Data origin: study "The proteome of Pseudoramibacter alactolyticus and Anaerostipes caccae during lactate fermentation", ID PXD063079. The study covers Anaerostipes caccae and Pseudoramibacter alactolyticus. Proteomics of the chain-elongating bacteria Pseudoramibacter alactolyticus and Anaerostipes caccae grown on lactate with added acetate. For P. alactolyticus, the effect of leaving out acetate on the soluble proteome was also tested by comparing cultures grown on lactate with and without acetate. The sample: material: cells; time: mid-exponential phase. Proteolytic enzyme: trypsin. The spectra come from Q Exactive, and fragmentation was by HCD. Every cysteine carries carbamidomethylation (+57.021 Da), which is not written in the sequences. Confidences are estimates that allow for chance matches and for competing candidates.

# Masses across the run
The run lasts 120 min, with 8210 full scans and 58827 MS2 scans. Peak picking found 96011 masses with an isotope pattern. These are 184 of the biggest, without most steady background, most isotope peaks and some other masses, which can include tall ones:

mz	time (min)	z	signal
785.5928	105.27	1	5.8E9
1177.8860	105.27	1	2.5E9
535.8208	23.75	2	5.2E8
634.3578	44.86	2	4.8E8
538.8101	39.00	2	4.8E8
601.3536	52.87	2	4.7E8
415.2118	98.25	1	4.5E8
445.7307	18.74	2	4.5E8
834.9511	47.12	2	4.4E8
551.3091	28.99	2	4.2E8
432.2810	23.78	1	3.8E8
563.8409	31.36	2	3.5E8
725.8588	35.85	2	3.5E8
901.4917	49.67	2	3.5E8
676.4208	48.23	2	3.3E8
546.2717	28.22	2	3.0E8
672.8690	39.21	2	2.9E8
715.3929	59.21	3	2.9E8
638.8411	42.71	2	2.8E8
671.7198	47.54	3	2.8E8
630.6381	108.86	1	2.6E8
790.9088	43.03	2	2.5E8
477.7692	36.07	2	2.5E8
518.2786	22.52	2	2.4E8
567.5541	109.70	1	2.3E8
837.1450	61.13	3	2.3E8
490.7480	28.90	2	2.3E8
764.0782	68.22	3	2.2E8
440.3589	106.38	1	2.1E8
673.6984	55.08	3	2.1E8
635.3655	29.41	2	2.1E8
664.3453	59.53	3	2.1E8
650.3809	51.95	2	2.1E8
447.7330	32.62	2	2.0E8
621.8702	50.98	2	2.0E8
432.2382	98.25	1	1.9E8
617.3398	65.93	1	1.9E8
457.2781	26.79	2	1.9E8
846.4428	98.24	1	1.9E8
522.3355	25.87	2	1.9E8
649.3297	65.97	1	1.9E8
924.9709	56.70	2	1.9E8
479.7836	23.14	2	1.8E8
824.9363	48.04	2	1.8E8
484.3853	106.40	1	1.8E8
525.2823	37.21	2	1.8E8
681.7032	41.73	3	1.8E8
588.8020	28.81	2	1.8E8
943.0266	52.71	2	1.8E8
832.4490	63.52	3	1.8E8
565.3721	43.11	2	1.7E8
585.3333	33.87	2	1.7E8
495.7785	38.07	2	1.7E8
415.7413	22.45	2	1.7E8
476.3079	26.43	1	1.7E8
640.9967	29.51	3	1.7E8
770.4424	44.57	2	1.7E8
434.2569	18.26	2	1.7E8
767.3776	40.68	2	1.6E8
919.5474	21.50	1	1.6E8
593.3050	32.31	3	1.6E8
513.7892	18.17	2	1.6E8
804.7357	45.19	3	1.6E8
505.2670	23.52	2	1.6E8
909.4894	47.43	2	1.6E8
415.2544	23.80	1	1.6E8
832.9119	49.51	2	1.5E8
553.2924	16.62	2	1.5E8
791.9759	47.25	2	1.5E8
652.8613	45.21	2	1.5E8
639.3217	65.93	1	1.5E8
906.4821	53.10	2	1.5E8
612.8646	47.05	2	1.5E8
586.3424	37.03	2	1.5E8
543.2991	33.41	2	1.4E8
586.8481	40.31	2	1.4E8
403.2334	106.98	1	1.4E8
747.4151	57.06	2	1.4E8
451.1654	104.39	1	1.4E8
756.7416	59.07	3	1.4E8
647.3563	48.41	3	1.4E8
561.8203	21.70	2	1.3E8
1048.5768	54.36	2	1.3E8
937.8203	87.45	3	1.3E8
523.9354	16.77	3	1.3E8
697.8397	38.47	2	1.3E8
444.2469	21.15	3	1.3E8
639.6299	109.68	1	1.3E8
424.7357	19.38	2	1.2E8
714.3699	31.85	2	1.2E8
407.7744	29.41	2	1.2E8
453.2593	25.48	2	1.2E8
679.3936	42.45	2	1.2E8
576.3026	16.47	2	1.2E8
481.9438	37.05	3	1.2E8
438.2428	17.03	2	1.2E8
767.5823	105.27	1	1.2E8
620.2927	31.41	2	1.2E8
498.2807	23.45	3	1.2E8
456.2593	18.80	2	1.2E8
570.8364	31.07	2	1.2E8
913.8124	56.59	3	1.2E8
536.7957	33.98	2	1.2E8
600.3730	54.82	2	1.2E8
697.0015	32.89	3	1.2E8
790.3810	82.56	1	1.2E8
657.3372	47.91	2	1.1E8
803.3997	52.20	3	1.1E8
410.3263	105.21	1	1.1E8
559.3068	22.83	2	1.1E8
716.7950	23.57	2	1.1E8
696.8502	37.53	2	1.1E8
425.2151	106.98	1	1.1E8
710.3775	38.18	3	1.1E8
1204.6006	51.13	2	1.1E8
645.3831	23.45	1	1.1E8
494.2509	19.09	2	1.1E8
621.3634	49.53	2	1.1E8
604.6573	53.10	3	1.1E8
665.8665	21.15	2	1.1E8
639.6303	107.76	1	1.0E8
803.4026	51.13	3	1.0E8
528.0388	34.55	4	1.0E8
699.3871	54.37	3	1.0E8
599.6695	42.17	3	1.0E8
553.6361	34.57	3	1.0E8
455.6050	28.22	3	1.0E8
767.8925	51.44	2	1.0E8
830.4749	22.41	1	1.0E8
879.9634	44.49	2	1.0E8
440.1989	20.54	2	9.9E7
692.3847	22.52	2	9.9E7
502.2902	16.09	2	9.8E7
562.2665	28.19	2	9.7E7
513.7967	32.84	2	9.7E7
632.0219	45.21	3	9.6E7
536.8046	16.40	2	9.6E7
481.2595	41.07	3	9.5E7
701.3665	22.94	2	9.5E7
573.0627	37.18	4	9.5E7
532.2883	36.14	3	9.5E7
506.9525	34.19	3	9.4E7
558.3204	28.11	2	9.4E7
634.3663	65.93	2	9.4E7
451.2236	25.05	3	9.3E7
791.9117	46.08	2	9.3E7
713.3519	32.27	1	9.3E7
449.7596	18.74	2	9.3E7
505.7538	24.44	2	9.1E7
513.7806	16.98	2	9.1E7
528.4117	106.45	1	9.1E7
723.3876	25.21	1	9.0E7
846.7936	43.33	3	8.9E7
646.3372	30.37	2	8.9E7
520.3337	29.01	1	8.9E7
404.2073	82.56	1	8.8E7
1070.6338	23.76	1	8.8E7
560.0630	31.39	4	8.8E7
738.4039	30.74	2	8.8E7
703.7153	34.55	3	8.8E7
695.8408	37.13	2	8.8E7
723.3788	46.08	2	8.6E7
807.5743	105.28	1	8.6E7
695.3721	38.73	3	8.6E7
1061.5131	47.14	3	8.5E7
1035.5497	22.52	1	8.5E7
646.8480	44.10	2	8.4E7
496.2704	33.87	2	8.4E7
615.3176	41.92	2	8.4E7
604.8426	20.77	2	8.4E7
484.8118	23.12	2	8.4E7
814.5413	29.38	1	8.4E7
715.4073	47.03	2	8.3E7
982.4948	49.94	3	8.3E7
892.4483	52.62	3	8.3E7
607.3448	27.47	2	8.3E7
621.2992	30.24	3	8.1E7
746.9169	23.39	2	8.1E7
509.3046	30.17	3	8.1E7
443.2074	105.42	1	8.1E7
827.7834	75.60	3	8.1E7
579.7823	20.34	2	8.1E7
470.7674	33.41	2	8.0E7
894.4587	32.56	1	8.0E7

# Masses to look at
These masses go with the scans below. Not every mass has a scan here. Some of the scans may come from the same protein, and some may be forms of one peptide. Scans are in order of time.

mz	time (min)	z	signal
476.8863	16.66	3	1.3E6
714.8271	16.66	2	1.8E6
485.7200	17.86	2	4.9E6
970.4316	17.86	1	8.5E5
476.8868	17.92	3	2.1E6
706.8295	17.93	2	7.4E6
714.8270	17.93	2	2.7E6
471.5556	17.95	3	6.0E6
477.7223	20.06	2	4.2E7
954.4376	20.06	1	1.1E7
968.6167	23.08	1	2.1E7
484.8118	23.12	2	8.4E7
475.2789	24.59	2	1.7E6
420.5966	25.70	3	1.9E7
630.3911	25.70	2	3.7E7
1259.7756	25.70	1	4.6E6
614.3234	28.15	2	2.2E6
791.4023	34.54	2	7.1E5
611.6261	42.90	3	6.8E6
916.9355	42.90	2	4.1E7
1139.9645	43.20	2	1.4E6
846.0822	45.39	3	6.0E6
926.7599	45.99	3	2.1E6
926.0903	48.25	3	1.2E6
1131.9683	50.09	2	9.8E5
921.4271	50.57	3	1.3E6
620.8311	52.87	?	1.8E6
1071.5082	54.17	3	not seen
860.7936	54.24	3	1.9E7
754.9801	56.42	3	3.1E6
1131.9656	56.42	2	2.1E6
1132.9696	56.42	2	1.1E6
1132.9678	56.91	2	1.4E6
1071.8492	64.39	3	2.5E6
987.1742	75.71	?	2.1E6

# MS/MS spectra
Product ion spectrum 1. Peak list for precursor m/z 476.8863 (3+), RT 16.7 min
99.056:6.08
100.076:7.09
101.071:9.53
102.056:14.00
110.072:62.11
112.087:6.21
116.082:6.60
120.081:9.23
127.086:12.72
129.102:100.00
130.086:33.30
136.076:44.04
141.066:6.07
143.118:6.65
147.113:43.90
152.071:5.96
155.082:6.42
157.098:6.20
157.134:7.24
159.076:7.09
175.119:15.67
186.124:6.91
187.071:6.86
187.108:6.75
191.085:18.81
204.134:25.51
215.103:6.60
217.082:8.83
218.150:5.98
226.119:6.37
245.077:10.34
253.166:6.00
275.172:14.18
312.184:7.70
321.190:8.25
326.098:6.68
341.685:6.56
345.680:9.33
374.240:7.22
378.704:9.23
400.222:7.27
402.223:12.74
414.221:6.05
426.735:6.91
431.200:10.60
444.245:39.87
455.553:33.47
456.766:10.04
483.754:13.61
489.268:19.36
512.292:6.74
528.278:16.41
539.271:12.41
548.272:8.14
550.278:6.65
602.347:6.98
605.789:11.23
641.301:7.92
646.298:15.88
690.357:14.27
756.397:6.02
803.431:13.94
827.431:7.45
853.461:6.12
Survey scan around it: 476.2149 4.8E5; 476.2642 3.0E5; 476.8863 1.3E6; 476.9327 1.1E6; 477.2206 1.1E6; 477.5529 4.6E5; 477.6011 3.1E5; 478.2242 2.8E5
Potential peptides:
#1 M[Oxidation]ADEYLGRENSK [firm, 99%]
What each peak is: {"y1-H2O": 129.102, "imm(Y)": 136.076, "y1": 147.113, "precursor-CH4SO(3+)": 455.553, "y1-NH3": 130.086, "a2": 191.085, "y6": 690.357, "imm(E)": 102.056, "y7": 803.431, "y8(2+)": 483.754, "y7(2+)": 402.223, "y9-H2O(2+)": 539.271, "y10(2+)": 605.789, "y6(2+)": 345.680, "y9(2+)": 548.272, "y11(2+)": 641.301, "b2-CH4SO": 155.082, "imm(R-NH3)": 112.087}

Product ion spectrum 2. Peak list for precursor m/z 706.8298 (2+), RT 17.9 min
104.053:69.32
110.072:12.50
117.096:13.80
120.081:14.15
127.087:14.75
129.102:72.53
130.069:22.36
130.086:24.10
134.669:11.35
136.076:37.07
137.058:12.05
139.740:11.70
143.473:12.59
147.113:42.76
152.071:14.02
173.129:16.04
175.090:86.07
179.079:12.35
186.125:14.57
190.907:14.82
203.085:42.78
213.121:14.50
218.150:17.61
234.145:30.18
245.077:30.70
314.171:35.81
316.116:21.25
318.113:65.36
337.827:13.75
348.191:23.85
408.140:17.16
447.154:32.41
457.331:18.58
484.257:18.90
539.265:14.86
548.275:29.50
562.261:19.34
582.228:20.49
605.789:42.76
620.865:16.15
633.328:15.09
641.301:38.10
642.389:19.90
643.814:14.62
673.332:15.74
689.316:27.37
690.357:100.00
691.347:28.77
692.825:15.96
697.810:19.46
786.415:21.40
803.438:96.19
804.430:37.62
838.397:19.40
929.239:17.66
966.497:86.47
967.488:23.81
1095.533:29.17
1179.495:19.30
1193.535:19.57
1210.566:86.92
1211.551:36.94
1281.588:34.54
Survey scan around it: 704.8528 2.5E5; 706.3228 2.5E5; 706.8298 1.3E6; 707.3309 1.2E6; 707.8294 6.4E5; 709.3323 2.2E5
Relative to scan 1, the neutral mass is about 15.99 Da lighter. Shared peaks include scan 1's y1, y6, y7, y9(2+), y10(2+) and y11(2+).
Potential peptides:
#1 MADEYLGRENSK [firm, 99%]
What each peak is: {"y6": 690.357, "y7": 803.438, "y10": 1210.566, "y8": 966.497, "a2": 175.090, "y1-H2O": 129.102, "imm(M)": 104.053, "b3": 318.113, "b2": 203.085, "y1": 147.113, "y10(2+)": 605.789, "y11(2+)": 641.301, "imm(Y)": 136.076, "y11": 1281.588, "b4": 447.154, "internal DE": 245.077, "y2": 234.145, "y9(2+)": 548.275, "y9": 1095.533, "y1-NH3": 130.086, "y3": 348.191, "y7-NH3": 786.415, "internal ADE": 316.116, "y10-NH3": 1193.535, "precursor-H2O(2+)": 697.810, "b10": 1179.495, "internal DEY": 408.140, "y6-NH3": 673.332, "y5": 633.328, "y9-H2O(2+)": 539.265}

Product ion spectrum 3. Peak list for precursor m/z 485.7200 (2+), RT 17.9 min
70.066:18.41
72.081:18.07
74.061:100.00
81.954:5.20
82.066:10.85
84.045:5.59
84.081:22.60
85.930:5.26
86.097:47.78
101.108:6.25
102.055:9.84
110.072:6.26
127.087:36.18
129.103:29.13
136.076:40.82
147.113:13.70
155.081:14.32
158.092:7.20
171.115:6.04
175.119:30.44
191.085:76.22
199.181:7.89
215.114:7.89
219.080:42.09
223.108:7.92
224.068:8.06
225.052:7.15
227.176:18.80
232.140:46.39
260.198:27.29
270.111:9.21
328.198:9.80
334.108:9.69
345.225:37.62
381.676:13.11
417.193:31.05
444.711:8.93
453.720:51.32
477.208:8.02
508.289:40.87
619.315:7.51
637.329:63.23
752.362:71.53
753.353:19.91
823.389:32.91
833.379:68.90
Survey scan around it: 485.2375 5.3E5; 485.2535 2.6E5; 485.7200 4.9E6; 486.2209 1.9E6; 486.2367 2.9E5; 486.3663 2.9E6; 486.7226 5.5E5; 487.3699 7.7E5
Potential peptides:
#1 M[Oxidation]ADEYLGR [firm, 99%]
What each peak is: {"a2": 191.085, "y6": 752.362, "y5": 637.329, "precursor-CH4SO(2+)": 453.720, "imm(L/I)": 86.097, "y2": 232.140, "b2": 219.080, "y4": 508.289, "imm(Y)": 136.076, "y3": 345.225, "y7": 823.389, "y1": 175.119, "b2-CH4SO": 155.081, "imm(E)": 102.055, "y3-NH3": 328.198, "b3": 334.108, "b3-CH4SO": 270.111, "precursor-NH3(2+)": 477.208, "y2-NH3": 215.114, "y5-H2O": 619.315, "y1-NH3": 158.092, "internal LG": 171.115, "imm(E-H2O)": 84.045}

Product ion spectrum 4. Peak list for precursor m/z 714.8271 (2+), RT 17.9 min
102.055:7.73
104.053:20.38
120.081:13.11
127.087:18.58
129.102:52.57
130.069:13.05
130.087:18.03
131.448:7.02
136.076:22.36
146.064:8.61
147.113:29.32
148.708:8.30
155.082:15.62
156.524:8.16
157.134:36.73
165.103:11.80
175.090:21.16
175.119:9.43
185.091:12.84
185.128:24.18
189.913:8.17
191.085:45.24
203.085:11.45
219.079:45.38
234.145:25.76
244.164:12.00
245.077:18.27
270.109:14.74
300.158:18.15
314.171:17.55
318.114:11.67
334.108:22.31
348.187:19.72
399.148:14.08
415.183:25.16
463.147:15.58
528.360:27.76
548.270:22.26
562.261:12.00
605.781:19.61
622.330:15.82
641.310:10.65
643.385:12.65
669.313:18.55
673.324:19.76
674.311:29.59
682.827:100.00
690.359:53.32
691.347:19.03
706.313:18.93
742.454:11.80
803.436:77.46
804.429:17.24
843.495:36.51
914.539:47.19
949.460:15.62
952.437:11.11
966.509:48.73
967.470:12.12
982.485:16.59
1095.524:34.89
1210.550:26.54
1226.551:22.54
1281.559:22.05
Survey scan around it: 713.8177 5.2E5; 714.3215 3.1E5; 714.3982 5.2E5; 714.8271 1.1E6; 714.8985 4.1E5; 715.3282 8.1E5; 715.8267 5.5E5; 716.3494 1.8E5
Same neutral mass as scan 1, at another charge. Shared peaks include scan 1's y1, y6, y7, y9(2+), y10(2+) and y11(2+).
Potential peptides:
#1 M[Oxidation]ADEYLGRENSK [firm, 99%]
What each peak is: {"precursor-CH4SO(2+)": 682.827, "y7": 803.436, "y6": 690.359, "y1-H2O": 129.102, "y8": 966.509, "b2": 219.079, "a2": 191.085, "y9": 1095.524, "y1": 147.113, "y10": 1210.550, "y2": 234.145, "imm(Y)": 136.076, "b3": 334.108, "y9(2+)": 548.270, "imm(M)": 104.053, "y6-NH3": 673.324, "y3": 348.187, "y10(2+)": 605.781, "precursor-NH3(2+)": 706.313, "internal DE": 245.077, "y1-NH3": 130.087, "b2-CH4SO": 155.082, "y8-NH3": 949.460, "b4": 463.147, "b3-CH4SO": 270.109, "b4-CH4SO": 399.148, "b8": 952.437, "y11(2+)": 641.310, "imm(E)": 102.055}

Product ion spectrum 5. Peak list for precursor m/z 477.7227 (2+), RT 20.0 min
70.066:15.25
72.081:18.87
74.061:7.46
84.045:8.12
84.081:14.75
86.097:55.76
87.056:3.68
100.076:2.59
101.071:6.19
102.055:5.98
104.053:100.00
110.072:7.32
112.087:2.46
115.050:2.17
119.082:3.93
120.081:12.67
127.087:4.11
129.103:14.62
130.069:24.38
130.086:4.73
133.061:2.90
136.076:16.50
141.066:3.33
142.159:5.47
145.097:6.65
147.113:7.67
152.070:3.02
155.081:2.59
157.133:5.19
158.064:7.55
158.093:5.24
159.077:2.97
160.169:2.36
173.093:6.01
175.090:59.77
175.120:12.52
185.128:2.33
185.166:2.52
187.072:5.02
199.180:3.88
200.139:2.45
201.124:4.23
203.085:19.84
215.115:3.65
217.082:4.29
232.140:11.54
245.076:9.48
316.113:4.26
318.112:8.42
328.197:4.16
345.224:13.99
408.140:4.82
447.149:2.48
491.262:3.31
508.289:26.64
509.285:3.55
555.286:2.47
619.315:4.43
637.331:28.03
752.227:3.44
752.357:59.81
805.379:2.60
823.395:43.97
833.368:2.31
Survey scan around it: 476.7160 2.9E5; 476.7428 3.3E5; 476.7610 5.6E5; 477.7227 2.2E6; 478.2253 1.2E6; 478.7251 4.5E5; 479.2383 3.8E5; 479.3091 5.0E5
Compared with scan 3, this peptide measures about 15.99 Da lighter. Recurring here: that scan's y1, y2, y3, y4, y5, y6 and y7. Moved by the same mass: scan 3's b2 to 203.085, b3 to 318.112.
Potential peptides:
#1 MADEYLGR [firm, 99%]
What each peak is: {"imm(M)": 104.053, "y6": 752.357, "a2": 175.090, "imm(L/I)": 86.097, "y7": 823.395, "y5": 637.331, "y4": 508.289, "b2": 203.085, "imm(Y)": 136.076, "y3": 345.224, "y1": 175.120, "y2": 232.140, "internal DE": 245.076, "b3": 318.112, "imm(E-H2O)": 84.045, "imm(E)": 102.055, "y1-NH3": 158.093, "internal AD": 187.072, "internal DEY": 408.140, "y5-H2O": 619.315, "internal DE-CO": 217.082, "internal ADE": 316.113, "y3-NH3": 328.197, "y2-NH3": 215.115, "y4-NH3": 491.262, "internal AD-CO": 159.077, "y7-H2O": 805.379, "imm(R-NH3)": 112.087}

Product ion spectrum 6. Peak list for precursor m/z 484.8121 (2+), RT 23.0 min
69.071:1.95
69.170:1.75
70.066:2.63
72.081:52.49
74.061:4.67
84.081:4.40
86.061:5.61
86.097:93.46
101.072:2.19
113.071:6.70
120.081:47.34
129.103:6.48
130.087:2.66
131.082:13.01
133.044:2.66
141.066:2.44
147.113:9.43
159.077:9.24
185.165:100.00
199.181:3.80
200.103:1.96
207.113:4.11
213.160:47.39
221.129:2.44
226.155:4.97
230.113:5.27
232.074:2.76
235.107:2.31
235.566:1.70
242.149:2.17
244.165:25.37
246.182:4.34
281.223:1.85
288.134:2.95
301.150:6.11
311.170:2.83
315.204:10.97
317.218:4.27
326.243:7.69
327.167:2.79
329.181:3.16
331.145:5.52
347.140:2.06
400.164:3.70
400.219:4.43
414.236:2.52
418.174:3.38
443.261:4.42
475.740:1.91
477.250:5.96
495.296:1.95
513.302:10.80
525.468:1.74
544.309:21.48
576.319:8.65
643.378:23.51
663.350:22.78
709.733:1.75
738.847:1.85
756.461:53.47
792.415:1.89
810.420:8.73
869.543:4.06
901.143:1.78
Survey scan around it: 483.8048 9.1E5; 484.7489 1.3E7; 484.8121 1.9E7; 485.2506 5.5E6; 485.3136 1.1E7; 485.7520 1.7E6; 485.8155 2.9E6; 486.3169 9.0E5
Potential peptides:
#1 VILVTQAPK [firm, 99%]
What each peak is: {"a2": 185.165, "imm(L/I)": 86.097, "y7": 756.461, "imm(V)": 72.081, "b2": 213.160, "y2": 244.165, "y6": 643.378, "y5": 544.309, "y3": 315.204, "y1": 147.113, "b3": 326.243, "y1-H2O": 129.103, "internal TQA": 301.150, "internal TQ": 230.113, "y2-H2O": 226.155, "imm(T)": 74.061, "internal VTQA": 400.219, "y4": 443.261, "imm(K-NH3)": 84.081, "y8": 869.543, "internal VTQ": 329.181, "internal VTQ-H2O": 311.170, "y1-NH3": 130.087, "imm(P)": 70.066, "imm(Q)": 101.072, "internal QA": 200.103}
Apparently also in the isolation window: GTFSVCAVK/2 at m/z 484.75, with b2 159.077, y2 246.182, y3 317.218, y4 477.250, y5 576.319, y6 663.350, y7 810.420

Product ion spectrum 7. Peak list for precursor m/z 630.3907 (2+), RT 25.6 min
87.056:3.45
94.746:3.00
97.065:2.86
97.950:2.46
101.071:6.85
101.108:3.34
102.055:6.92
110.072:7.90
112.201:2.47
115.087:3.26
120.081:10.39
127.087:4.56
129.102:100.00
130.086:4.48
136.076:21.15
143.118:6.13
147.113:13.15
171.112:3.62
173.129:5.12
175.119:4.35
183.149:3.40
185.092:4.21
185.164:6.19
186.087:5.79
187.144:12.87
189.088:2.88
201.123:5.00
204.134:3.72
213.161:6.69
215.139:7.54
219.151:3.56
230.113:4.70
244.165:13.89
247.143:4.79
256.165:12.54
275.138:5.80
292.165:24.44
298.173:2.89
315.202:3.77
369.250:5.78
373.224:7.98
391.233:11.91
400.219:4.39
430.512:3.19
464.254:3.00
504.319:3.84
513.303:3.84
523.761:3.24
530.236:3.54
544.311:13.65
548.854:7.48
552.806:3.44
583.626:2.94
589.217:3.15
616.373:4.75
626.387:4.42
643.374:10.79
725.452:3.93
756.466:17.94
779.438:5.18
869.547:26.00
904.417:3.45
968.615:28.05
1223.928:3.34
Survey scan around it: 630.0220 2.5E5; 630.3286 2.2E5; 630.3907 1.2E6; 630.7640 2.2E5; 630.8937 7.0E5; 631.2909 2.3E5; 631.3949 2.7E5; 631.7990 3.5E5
Against scan 6, this peptide measures about 291.16 Da heavier. Shared peaks include scan 6's y1, y2, y3, y5, y6, y7 and y8. Shifted by that mass: that scan's b2 to 504.319 (b4 here).
Potential peptides:
#1 YKVILVTQAPK [firm, 99%]
What each peak is: {"y1-H2O": 129.102, "y9": 968.615, "y8": 869.547, "b2": 292.165, "imm(Y)": 136.076, "y7": 756.466, "y2": 244.165, "y5": 544.311, "y1": 147.113, "b3": 391.233, "y6": 643.374, "b3-H2O": 373.224, "y10(2+)": 548.854, "imm(Q)": 101.071, "internal VI": 213.161, "internal VI-CO": 185.164, "b2-NH3": 275.138, "internal VT-CO": 173.129, "internal VT": 201.123, "internal TQ": 230.113, "y1-NH3": 130.086, "internal VTQA": 400.219, "b4": 504.319, "y3": 315.202, "imm(K)": 101.108, "y3-NH3": 298.173}

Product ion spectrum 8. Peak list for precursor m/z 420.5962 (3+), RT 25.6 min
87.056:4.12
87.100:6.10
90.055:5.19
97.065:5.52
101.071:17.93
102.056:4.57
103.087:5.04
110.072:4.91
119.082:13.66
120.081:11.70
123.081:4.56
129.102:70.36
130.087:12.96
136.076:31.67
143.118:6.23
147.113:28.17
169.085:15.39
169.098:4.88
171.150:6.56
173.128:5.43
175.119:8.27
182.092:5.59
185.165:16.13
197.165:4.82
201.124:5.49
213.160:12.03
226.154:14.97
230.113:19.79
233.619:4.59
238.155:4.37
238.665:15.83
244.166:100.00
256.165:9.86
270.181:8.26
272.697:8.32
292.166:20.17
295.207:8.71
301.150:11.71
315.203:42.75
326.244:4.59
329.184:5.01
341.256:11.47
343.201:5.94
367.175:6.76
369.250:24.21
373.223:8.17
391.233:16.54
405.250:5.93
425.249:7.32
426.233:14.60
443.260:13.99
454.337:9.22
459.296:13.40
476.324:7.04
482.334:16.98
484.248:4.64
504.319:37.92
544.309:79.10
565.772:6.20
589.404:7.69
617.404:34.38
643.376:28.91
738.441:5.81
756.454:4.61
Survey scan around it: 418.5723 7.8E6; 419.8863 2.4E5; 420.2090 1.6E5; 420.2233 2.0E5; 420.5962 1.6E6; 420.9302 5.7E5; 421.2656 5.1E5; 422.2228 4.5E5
Same neutral mass as scan 7, in a different charge state and at about the same time. The peaks in common include scan 7's b3, b4, y1, y2, y3, y5, y6 and y7.
Potential peptides:
#1 YKVILVTQAPK [firm, 99%]
What each peak is: {"y2": 244.166, "y5": 544.309, "y1-H2O": 129.102, "y3": 315.203, "b4": 504.319, "b5": 617.404, "imm(Y)": 136.076, "y6": 643.376, "y1": 147.113, "b2": 292.166, "internal TQ": 230.113, "imm(Q)": 101.071, "b3": 391.233, "internal VI-CO": 185.165, "y2-H2O": 226.154, "y4-NH3": 426.233, "y4": 443.260, "y1-NH3": 130.087, "internal VI": 213.160, "internal TQA": 301.150, "internal KVI": 341.256, "internal KVIL": 454.337, "b3-H2O": 373.223, "a5": 589.404, "y4-H2O": 425.249, "a4": 476.324, "internal VT": 201.124, "internal VT-CO": 173.128, "internal VTQ": 329.184, "internal AP": 169.098, "y7": 756.454, "internal VIL": 326.244}

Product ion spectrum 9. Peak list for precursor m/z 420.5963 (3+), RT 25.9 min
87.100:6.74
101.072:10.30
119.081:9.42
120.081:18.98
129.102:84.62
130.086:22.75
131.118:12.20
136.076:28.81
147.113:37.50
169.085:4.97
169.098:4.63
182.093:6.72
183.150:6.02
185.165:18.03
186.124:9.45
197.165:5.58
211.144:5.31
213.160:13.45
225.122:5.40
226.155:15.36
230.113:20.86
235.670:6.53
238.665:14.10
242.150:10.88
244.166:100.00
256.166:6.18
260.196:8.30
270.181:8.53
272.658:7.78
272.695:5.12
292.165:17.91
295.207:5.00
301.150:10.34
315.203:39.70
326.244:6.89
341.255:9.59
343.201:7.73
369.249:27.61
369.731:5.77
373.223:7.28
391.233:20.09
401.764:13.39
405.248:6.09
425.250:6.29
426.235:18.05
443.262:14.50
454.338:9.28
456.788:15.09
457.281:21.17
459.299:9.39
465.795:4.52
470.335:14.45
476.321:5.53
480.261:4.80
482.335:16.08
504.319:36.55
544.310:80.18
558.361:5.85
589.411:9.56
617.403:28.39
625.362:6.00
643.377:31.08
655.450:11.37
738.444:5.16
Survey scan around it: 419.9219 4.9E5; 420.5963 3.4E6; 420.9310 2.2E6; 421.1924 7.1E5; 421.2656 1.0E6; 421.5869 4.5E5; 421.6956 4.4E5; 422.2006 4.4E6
The same neutral mass as scan 7, at another charge and at about the same time. Shared peaks include scan 7's b2, b3, b4, y1, y2, y3, y5 and y6.
Potential peptides:
#1 YKVILVTQAPK [firm, 99%]
What each peak is: {"y2": 244.166, "y1-H2O": 129.102, "y5": 544.310, "y3": 315.203, "y1": 147.113, "b4": 504.319, "y6": 643.377, "imm(Y)": 136.076, "b5": 617.403, "y1-NH3": 130.086, "internal TQ": 230.113, "b3": 391.233, "y4-NH3": 426.235, "internal VI-CO": 185.165, "b2": 292.165, "y2-H2O": 226.155, "y4": 443.262, "internal VI": 213.160, "internal TQA": 301.150, "imm(Q)": 101.072, "internal KVI": 341.255, "a5": 589.411, "internal KVIL": 454.338, "y5(2+)": 272.658, "b3-H2O": 373.223, "internal VIL": 326.244, "y4-H2O": 425.250, "y6-H2O": 625.362, "y7-H2O(2+)": 369.731, "a4": 476.321, "internal AP": 169.098}

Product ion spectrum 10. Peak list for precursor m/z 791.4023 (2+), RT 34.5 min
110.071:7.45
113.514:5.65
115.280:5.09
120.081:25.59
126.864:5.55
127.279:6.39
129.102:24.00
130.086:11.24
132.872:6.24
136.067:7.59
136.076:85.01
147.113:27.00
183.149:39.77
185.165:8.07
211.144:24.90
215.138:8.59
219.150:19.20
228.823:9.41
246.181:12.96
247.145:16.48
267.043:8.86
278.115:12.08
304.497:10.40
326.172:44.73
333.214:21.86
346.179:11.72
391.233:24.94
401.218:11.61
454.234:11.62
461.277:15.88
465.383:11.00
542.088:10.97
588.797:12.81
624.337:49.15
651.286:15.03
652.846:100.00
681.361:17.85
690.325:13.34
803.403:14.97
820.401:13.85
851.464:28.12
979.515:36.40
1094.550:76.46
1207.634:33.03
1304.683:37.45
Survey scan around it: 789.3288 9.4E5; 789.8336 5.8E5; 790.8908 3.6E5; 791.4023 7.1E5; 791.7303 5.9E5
Potential peptides:
#1 GGYPLDQNIYQSVK [firm, 99%]
What each peak is: {"y11(2+)": 652.846, "imm(Y)": 136.076, "y9": 1094.550, "y5": 624.337, "internal PLD": 326.172, "internal PL-CO": 183.149, "y11": 1304.683, "y8": 979.515, "y10": 1207.634, "y7": 851.464, "y1": 147.113, "internal PL": 211.144, "y1-H2O": 129.102, "y3": 333.214, "internal PLDQNI": 681.361, "y4": 461.277, "y2": 246.181, "b3": 278.115, "y1-NH3": 130.086}

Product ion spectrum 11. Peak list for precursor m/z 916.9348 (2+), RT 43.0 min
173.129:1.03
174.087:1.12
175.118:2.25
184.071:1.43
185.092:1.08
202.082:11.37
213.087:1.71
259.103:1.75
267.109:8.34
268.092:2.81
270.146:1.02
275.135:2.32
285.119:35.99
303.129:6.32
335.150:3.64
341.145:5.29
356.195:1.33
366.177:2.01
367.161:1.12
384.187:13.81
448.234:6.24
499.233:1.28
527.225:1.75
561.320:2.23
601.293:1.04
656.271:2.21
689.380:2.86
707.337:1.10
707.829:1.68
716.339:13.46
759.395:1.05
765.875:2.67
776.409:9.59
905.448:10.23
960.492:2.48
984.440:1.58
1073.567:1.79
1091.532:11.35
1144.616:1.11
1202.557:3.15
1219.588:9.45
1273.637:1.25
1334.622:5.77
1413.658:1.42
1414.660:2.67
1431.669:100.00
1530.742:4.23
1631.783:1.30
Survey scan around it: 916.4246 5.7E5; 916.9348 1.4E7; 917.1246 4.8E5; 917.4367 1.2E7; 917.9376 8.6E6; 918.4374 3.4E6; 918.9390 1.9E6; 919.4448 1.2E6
Potential peptides:
#1 NSTVPDQWESQILCR [firm, 99%]
What each peak is: {"y11": 1431.669, "b3-H2O": 285.119, "b4-H2O": 384.187, "y11(2+)": 716.339, "b2": 202.082, "y8": 1091.532, "y7": 905.448, "y6": 776.409, "y9": 1219.588, "b3": 303.129, "y3": 448.234, "y10": 1334.622, "internal PDQ": 341.145, "y12": 1530.742, "y2": 335.150, "y9-NH3": 1202.557, "y5": 689.380, "y11-NH3": 1414.660, "y12(2+)": 765.875, "a3": 275.135, "y1": 175.118, "y4": 561.320, "internal PDQWE": 656.271, "internal PDQW": 527.225, "internal PD": 213.087, "y11-NH3(2+)": 707.829, "b2-H2O": 184.071, "y11-H2O": 1413.658, "y13": 1631.783, "a2": 174.087, "y11-H2O(2+)": 707.337, "internal PD-CO": 185.092, "y9-H2O(2+)": 601.293}

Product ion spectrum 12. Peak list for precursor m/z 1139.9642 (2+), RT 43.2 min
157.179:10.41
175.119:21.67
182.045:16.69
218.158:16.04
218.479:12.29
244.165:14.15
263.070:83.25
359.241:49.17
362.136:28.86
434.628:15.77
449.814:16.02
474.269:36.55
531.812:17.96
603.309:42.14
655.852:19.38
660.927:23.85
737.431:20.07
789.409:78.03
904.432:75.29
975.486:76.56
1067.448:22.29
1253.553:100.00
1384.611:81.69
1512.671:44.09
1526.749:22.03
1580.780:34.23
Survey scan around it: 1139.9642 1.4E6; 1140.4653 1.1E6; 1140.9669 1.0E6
Potential peptides:
#1 DM[Oxidation]VEEM[Oxidation]QMDYADSVEDAIR [firm, 99%]
What each peak is: {"y11": 1253.553, "b2": 263.070, "y12": 1384.611, "y7": 789.409, "y9": 975.486, "y8": 904.432, "y3": 359.241, "y13": 1512.671, "y5": 603.309, "y4": 474.269, "b3": 362.136, "y1": 175.119}

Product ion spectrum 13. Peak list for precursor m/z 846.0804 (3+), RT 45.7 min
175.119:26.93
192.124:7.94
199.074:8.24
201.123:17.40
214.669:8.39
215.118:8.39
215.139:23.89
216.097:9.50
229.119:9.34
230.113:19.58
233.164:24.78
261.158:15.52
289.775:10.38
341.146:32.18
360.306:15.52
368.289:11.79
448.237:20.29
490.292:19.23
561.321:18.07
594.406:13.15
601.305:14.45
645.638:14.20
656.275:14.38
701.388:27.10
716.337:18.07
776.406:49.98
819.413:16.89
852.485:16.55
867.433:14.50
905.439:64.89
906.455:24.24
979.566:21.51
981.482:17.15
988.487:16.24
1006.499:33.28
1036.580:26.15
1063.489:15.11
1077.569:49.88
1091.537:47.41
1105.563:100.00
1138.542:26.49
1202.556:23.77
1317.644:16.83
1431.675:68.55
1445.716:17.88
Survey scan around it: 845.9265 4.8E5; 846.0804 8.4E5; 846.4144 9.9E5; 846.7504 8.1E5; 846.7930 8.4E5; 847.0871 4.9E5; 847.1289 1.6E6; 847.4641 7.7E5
Against scan 11, this peptide measures about 703.36 Da heavier. Shared peaks include that scan's y1, y3, y4, y6, y8, y11 and y11(2+). Moved by the same mass: scan 11's b2 to 905.439 (b8 here), b3 to 1006.499 (b9 here).
Potential peptides:
#1 FLATDRNSTVPDQWESQILCR [firm, 99%]
What each peak is: {"b10": 1105.563, "y11": 1431.675, "b8": 905.439, "y6": 776.406, "a10": 1077.569, "y8": 1091.537, "b9": 1006.499, "internal PDQ": 341.146, "y1": 175.119, "y19(2+)": 1138.542, "a2": 233.164, "y9-NH3": 1202.556, "y3": 448.237, "y4": 561.321, "y11(2+)": 716.337, "b13": 1445.716, "internal TV": 201.123, "b12": 1317.644, "b9-H2O": 988.487, "b2": 261.158, "internal SQ": 216.097}

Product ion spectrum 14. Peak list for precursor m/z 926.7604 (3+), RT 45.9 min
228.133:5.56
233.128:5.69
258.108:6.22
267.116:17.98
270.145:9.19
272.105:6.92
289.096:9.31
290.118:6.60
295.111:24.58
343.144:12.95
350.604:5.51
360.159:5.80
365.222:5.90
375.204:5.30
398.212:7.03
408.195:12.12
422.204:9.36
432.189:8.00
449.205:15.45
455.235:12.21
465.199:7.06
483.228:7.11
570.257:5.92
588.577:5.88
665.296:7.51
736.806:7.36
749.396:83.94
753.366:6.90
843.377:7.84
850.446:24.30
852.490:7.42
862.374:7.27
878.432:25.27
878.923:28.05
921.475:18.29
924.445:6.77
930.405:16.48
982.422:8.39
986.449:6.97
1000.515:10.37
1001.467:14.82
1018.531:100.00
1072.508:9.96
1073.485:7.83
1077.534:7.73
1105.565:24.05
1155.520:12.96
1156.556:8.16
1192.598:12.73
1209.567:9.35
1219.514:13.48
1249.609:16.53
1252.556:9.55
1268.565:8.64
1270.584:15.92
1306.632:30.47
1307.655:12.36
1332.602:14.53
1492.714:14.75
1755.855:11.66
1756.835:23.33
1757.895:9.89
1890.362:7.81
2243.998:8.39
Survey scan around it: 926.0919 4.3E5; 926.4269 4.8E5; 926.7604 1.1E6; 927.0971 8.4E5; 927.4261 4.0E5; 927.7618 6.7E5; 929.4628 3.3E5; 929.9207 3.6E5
Potential peptides:
#1 GMTAAEATCQPGGVIIM[Oxidation]AASCIDGHGGK picked at isotope +2 [good, 85%]
#2 GMTAAEATCQ[Deamidated]PGGVIIM[Oxidation]AASCIDGHGGK picked at isotope +1 [speculative, 5%]
The 1 Da shift has two readings: isotope or deamidation.
What each peak is for the first candidate: {"y18(2+)": 878.432, "y9": 930.405, "y10": 1001.467, "y13": 1332.602, "y12": 1219.514, "y12-CH4SO": 1155.520, "b4-H2O": 343.144, "y5": 455.235, "y18": 1755.855, "b5": 432.189, "y8": 843.377, "y4": 398.212, "b3-H2O": 272.105, "b3": 290.118, "y6": 570.257}

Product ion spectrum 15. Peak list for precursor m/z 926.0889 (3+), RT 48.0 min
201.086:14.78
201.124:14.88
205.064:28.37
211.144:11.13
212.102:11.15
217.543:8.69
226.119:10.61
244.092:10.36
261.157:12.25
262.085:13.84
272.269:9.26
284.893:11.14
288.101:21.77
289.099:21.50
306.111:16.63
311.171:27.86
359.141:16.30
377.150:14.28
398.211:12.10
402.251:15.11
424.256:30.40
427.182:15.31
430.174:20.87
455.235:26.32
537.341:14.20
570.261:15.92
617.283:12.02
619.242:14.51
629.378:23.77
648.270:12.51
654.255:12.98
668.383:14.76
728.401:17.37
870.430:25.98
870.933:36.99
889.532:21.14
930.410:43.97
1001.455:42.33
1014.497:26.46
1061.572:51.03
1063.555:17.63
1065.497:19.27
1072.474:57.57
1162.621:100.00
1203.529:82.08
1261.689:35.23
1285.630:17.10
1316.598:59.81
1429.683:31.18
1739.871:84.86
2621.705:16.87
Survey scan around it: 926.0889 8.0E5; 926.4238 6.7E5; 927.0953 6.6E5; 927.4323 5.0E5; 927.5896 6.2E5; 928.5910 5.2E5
Potential peptides:
#1 GM[Oxidation]TAAEATCQPGGVIIMAASCIDGHGGK [firm, 99%]
What each peak is: {"y18": 1739.871, "y12": 1203.529, "y13": 1316.598, "y11": 1072.474, "y9": 930.410, "y10": 1001.455, "y18(2+) isotope": 870.933, "y14": 1429.683, "internal PGGVI": 424.256, "b2": 205.064, "internal PGGV": 311.171, "y5": 455.235, "y18(2+)": 870.430, "b3-H2O": 288.101, "internal CQ": 289.099, "b5-H2O": 430.174, "b3": 306.111, "b4-H2O": 359.141, "y6": 570.261, "internal AE": 201.086, "b4": 377.150, "internal PGGVII": 537.341, "internal TC": 262.085, "b7": 648.270, "y3": 261.157, "y4": 398.211, "internal PGG": 212.102, "internal QP": 226.119}

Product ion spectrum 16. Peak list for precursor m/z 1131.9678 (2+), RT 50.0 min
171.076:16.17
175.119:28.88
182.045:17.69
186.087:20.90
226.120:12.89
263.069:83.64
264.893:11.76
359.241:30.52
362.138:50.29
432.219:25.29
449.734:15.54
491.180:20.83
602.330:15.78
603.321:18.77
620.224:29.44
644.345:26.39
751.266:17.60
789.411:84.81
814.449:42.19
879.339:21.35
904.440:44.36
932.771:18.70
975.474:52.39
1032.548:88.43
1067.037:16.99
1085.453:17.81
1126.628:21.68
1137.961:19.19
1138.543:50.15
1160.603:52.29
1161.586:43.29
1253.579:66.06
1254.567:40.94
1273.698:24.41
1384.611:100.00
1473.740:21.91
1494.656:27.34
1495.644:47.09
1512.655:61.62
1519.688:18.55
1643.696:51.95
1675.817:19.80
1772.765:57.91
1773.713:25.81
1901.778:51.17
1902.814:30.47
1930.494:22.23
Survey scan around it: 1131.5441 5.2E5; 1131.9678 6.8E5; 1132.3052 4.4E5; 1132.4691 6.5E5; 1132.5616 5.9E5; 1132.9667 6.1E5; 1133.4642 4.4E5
Compared with scan 12, the neutral mass is about 15.99 Da lighter. The peaks in common include scan 12's y3, y5, y7, y8, y9, y11, y12 and y13.
Potential peptides:
#1 DM[Oxidation]VEEMQMDYADSVEDAIR [firm, 99%]
What each peak is: {"y12": 1384.611, "y7": 789.411, "b2": 263.069, "y11": 1253.579, "y13": 1512.655, "y15": 1772.765, "y9": 975.474, "y14": 1643.696, "y16": 1901.778, "b3": 362.138, "y10": 1138.543, "y13-NH3": 1495.644, "y8": 904.440, "y3": 359.241, "b5": 620.224, "y1": 175.119, "y13-H2O": 1494.656, "b7": 879.339, "b4": 491.180, "y5": 603.321, "b6": 751.266}

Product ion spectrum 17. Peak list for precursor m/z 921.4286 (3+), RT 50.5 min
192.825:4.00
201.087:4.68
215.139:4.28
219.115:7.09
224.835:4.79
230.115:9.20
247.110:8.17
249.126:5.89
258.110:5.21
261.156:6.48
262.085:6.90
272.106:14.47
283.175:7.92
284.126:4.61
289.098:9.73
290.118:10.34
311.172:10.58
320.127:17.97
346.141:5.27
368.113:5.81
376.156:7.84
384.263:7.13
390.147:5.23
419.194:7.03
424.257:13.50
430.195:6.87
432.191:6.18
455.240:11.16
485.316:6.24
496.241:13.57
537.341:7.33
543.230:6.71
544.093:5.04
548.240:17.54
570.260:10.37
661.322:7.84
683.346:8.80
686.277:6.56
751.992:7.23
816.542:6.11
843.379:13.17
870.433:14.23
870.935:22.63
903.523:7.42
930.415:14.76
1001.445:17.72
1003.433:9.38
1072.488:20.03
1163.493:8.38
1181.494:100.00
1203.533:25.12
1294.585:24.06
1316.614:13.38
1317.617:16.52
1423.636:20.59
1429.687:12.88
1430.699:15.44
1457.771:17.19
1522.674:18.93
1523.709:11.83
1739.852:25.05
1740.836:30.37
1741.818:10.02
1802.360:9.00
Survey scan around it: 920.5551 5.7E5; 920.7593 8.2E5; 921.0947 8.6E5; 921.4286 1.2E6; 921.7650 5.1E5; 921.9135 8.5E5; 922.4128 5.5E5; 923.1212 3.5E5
Potential peptides:
#1 GMTAAEATCQPGGVIIMAASCIDGHGGK picked at isotope +2 [firm, 98%]
What each peak is: {"y12": 1203.533, "y18": 1739.852, "y18(2+) isotope": 870.935, "y11": 1072.488, "y10": 1001.445, "y13 isotope": 1317.617, "y14 isotope": 1430.699, "y9": 930.415, "b3-H2O": 272.106, "y18(2+)": 870.433, "internal PGGVI": 424.257, "y13": 1316.614, "y8": 843.379, "y14": 1429.687, "y5": 455.240, "internal PGGV": 311.172, "y6": 570.260, "b3": 290.118, "b18-H2O": 1741.818, "internal AAS": 230.115, "y7": 683.346, "internal PGGVII": 537.341, "b6-H2O": 543.230, "y3": 261.156, "b5": 432.191, "internal TCQ": 390.147}

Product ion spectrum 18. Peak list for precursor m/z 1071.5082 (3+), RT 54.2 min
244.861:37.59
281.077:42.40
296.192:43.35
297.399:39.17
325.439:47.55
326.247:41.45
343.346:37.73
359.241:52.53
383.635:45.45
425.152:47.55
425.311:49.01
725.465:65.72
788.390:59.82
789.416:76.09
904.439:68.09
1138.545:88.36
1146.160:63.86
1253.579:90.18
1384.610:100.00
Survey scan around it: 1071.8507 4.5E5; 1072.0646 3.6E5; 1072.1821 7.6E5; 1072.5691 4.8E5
Potential peptides:
#1 VILVTQAPKDM[Oxidation]VEEMQMDYADSVEDAIR [tentative, 50%]
#2 VILVTQAPKDMVEEM[Oxidation]QMDYADSVEDAIR [tentative, 40%]
These differ only in where the modification sits.
What each peak is for the first candidate: {"y12": 1384.610, "y11": 1253.579, "y10": 1138.545, "y7": 789.416, "y8": 904.439, "b7": 725.465, "y3": 359.241, "b4": 425.311, "b3": 326.247}

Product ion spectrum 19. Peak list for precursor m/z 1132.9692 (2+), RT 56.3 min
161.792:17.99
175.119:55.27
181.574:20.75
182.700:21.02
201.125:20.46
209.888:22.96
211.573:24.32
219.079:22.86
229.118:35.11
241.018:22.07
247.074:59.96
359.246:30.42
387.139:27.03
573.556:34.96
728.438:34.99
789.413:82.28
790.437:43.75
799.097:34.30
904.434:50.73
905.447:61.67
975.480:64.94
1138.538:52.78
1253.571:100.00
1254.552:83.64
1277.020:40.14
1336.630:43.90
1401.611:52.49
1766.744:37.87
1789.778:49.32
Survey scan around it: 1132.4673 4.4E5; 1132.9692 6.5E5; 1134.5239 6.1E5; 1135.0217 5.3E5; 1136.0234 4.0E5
Potential peptides:
#1 DMVEEM[Oxidation]QMDYADSVEDAIR picked at isotope +2 [tentative, 55%]
#2 DMVEEMQM[Oxidation]DYADSVEDAIR picked at isotope +2 [speculative, 35%]
These differ only in where the modification sits.
What each peak is for the first candidate: {"y11": 1253.571, "y7": 789.413, "y9": 975.480, "b2": 247.074, "y1": 175.119, "y10": 1138.538, "y8": 904.434, "internal VE": 229.118, "y3": 359.246, "a2": 219.079, "internal VE-CO": 201.125}

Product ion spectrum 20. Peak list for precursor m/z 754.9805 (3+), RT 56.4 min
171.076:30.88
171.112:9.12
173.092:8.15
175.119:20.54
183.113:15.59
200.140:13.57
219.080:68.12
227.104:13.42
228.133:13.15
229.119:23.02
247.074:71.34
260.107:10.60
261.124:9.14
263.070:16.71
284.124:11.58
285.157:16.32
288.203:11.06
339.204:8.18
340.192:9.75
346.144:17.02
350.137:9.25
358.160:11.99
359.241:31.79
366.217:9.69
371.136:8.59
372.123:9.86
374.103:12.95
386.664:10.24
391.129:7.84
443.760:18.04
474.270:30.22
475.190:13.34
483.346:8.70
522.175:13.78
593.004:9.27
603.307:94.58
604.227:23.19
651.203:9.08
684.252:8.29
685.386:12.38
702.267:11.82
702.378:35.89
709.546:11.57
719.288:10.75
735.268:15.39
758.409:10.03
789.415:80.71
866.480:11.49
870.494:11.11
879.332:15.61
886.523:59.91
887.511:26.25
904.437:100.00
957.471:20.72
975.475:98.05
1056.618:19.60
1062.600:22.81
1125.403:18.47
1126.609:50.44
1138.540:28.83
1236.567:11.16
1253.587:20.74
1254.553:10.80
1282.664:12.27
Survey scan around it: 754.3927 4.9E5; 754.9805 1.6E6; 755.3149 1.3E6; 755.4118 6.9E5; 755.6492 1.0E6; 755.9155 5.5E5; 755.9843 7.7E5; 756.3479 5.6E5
Same neutral mass as scan 16, at another charge, but 6 min later. A modification may sit on another residue here, which would move the fragments between the two sites. Recurring here: that scan's y1, y3, y5, y7, y8, y9 and y10.
Potential peptides:
#1 DMVEEMQM[Oxidation]DYADSVEDAIR [tentative, 60%]
#2 DMVEEM[Oxidation]QMDYADSVEDAIR [speculative, 35%]
These differ only in where the modification sits.
What each peak is for the first candidate: {"y8": 904.437, "y9": 975.475, "y5": 603.307, "y7": 789.415, "b2": 247.074, "a2": 219.080, "y6": 702.378, "y3": 359.241, "y4": 474.270, "y10": 1138.540, "b5": 604.227, "internal VE": 229.119, "y9-H2O": 957.471, "y1": 175.119, "b9": 1125.403, "b3": 346.144, "internal M[Oxidation]D": 263.070, "b6": 735.268, "b4": 475.190, "internal VEE": 358.160, "y2": 288.203, "internal MQ": 260.107, "internal DYA": 350.137, "internal QM[Oxidation]D": 391.129}

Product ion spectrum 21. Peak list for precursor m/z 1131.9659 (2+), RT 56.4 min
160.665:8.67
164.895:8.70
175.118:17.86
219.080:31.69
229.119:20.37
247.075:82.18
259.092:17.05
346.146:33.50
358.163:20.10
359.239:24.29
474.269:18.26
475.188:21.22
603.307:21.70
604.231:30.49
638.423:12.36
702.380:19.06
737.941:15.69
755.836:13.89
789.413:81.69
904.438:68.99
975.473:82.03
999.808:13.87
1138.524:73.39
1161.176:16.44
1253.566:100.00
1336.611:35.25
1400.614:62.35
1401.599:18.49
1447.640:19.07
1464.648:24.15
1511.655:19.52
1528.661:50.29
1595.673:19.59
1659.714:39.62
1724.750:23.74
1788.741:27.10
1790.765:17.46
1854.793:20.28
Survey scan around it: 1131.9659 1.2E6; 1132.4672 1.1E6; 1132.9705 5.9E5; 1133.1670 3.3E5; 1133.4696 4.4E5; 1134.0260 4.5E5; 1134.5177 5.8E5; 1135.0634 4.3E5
Same precursor as scan 16, but 6 min later. A modification may sit on another residue here, which would move the fragments between the two sites. The peaks in common include scan 16's y1, y3, y5, y7, y8, y9, y10 and y11.
Potential peptides:
#1 DMVEEMQM[Oxidation]DYADSVEDAIR [firm, 99%]
What each peak is: {"y11": 1253.566, "b2": 247.075, "y9": 975.473, "y7": 789.413, "y10": 1138.524, "y8": 904.438, "y12": 1400.614, "y13": 1528.661, "y14": 1659.714, "y12-CH4SO": 1336.611, "b3": 346.146, "a2": 219.080, "b5": 604.231, "y15": 1788.741, "y3": 359.239, "y15-CH4SO": 1724.750, "y5": 603.307, "b4": 475.188, "internal VE": 229.119, "internal VEE": 358.163, "y13-NH3": 1511.655, "y6": 702.380, "y4": 474.269, "y1": 175.118, "internal EE": 259.092, "y13-H2O(2+)": 755.836}

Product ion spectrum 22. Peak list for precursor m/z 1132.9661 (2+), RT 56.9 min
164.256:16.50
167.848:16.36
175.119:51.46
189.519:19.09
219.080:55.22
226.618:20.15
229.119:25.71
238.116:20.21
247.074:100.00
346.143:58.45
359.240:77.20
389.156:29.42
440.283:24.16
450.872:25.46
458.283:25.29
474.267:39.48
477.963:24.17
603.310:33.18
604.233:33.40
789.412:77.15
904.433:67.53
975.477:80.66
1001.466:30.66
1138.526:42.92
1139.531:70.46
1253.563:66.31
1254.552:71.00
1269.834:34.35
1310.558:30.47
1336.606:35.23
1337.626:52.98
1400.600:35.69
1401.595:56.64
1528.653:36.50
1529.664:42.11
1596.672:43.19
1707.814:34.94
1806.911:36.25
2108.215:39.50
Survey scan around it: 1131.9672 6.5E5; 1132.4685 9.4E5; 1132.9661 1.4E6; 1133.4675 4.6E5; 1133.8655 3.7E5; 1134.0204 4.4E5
Potential peptides:
#1 DMVEEMQM[Oxidation]DYADSVEDAIR picked at isotope +2 [firm, 98%]
What each peak is: {"b2": 247.074, "y9": 975.477, "y3": 359.240, "y7": 789.412, "y8": 904.433, "y11": 1253.563, "b3": 346.143, "y12 isotope": 1401.595, "a2": 219.080, "y1": 175.119, "y13 isotope": 1529.664, "y4": 474.267, "y13": 1528.653, "y12": 1400.600, "y12-CH4SO": 1336.606, "b5": 604.233, "y5": 603.310, "internal VE": 229.119}

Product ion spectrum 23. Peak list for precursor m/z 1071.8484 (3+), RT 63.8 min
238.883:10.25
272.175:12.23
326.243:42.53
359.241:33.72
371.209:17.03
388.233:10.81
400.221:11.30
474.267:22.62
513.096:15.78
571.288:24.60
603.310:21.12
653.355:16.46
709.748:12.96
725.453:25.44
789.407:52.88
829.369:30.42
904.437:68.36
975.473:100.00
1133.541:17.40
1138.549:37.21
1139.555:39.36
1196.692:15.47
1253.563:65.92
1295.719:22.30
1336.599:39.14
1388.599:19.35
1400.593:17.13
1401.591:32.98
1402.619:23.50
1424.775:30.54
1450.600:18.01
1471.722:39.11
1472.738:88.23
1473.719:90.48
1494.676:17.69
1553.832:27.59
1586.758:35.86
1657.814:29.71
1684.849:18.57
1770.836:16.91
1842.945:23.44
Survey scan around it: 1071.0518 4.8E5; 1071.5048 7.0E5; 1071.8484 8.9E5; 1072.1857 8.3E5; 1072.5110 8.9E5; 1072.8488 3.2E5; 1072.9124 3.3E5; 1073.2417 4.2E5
Potential peptides:
#1 VILVTQAPKDMVEEMQM[Oxidation]DYADSVEDAIR picked at isotope +1 [good, 95%]
What each peak is: {"y9": 975.473, "y8": 904.437, "y11": 1253.563, "y7": 789.407, "b3": 326.243, "y10 isotope": 1139.555, "y12-CH4SO": 1336.599, "y10": 1138.549, "y3": 359.241, "y12 isotope": 1401.591, "b13": 1424.775, "b14": 1553.832, "b7": 725.453, "internal PKDMV": 571.288, "y4": 474.267, "b12": 1295.719, "y5": 603.310, "b15": 1684.849, "y12": 1400.593, "b11": 1196.692, "internal VTQA": 400.221}

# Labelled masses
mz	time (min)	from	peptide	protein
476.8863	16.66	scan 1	M[Oxidation]ADEYLGRENSK	Uncharacterized protein (B0MCQ2)
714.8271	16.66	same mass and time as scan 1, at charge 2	M[Oxidation]ADEYLGRENSK	Uncharacterized protein (B0MCQ2)
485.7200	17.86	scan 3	M[Oxidation]ADEYLGR	Uncharacterized protein (B0MCQ2)
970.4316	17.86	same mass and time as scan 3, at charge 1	M[Oxidation]ADEYLGR	Uncharacterized protein (B0MCQ2)
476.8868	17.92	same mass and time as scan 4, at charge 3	M[Oxidation]ADEYLGRENSK	Uncharacterized protein (B0MCQ2)
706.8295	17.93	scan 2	MADEYLGRENSK	Uncharacterized protein (B0MCQ2)
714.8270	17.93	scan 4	M[Oxidation]ADEYLGRENSK	Uncharacterized protein (B0MCQ2)
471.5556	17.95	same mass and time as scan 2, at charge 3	MADEYLGRENSK	Uncharacterized protein (B0MCQ2)
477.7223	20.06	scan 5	MADEYLGR	Uncharacterized protein (B0MCQ2)
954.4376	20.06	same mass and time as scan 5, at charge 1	MADEYLGR	Uncharacterized protein (B0MCQ2)
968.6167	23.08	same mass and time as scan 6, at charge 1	VILVTQAPK	Uncharacterized protein (B0MCQ2)
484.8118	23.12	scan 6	VILVTQAPK	Uncharacterized protein (B0MCQ2)
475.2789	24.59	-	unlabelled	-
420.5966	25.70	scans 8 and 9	YKVILVTQAPK	Uncharacterized protein (B0MCQ2)
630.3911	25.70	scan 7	YKVILVTQAPK	Uncharacterized protein (B0MCQ2)
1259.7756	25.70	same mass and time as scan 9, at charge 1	YKVILVTQAPK	Uncharacterized protein (B0MCQ2)
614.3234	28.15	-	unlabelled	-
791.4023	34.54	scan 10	GGYPLDQNIYQSVK	Uncharacterized protein (B0MCQ2)
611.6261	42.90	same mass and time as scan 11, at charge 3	NSTVPDQWESQILCR	Uncharacterized protein (B0MCQ2)
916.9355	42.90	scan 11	NSTVPDQWESQILCR	Uncharacterized protein (B0MCQ2)
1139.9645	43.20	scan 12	DM[Oxidation]VEEM[Oxidation]QMDYADSVEDAIR	Uncharacterized protein (B0MCQ2)
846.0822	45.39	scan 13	FLATDRNSTVPDQWESQILCR	Uncharacterized protein (B0MCQ2)
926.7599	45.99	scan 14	GMTAAEATCQPGGVIIM[Oxidation]AASCIDGHGGK picked at isotope +2	Uncharacterized protein (B0MCQ2)
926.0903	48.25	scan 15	GM[Oxidation]TAAEATCQPGGVIIMAASCIDGHGGK	Uncharacterized protein (B0MCQ2)
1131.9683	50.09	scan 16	DM[Oxidation]VEEMQMDYADSVEDAIR	Uncharacterized protein (B0MCQ2)
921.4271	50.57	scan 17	GMTAAEATCQPGGVIIMAASCIDGHGGK picked at isotope +2	Uncharacterized protein (B0MCQ2)
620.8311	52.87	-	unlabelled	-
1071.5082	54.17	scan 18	VILVTQAPKDM[Oxidation]VEEMQMDYADSVEDAIR (site uncertain)	Uncharacterized protein (B0MCQ2)
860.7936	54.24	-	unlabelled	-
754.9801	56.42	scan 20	DMVEEMQM[Oxidation]DYADSVEDAIR (site uncertain)	Uncharacterized protein (B0MCQ2)
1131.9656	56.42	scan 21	DMVEEMQM[Oxidation]DYADSVEDAIR	Uncharacterized protein (B0MCQ2)
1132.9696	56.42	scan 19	DMVEEM[Oxidation]QMDYADSVEDAIR picked at isotope +2 (site uncertain)	Uncharacterized protein (B0MCQ2)
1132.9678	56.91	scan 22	DMVEEMQM[Oxidation]DYADSVEDAIR picked at isotope +2	Uncharacterized protein (B0MCQ2)
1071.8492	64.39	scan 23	VILVTQAPKDMVEEMQM[Oxidation]DYADSVEDAIR picked at isotope +1	Uncharacterized protein (B0MCQ2)
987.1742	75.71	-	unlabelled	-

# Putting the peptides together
- Scans 1, 2, 3, 4, 5, 6, 7, 8, 9, 10, 11, 12, 13, 14, 15, 16, 17, 18, 19, 20, 21, 22 and 23: 10 peptides of Uncharacterized protein (ANACAC_01344, B0MCQ2, Anaerostipes caccae). These scans cover residues 287-328, 347-367 and 372-413 of its 429 residues.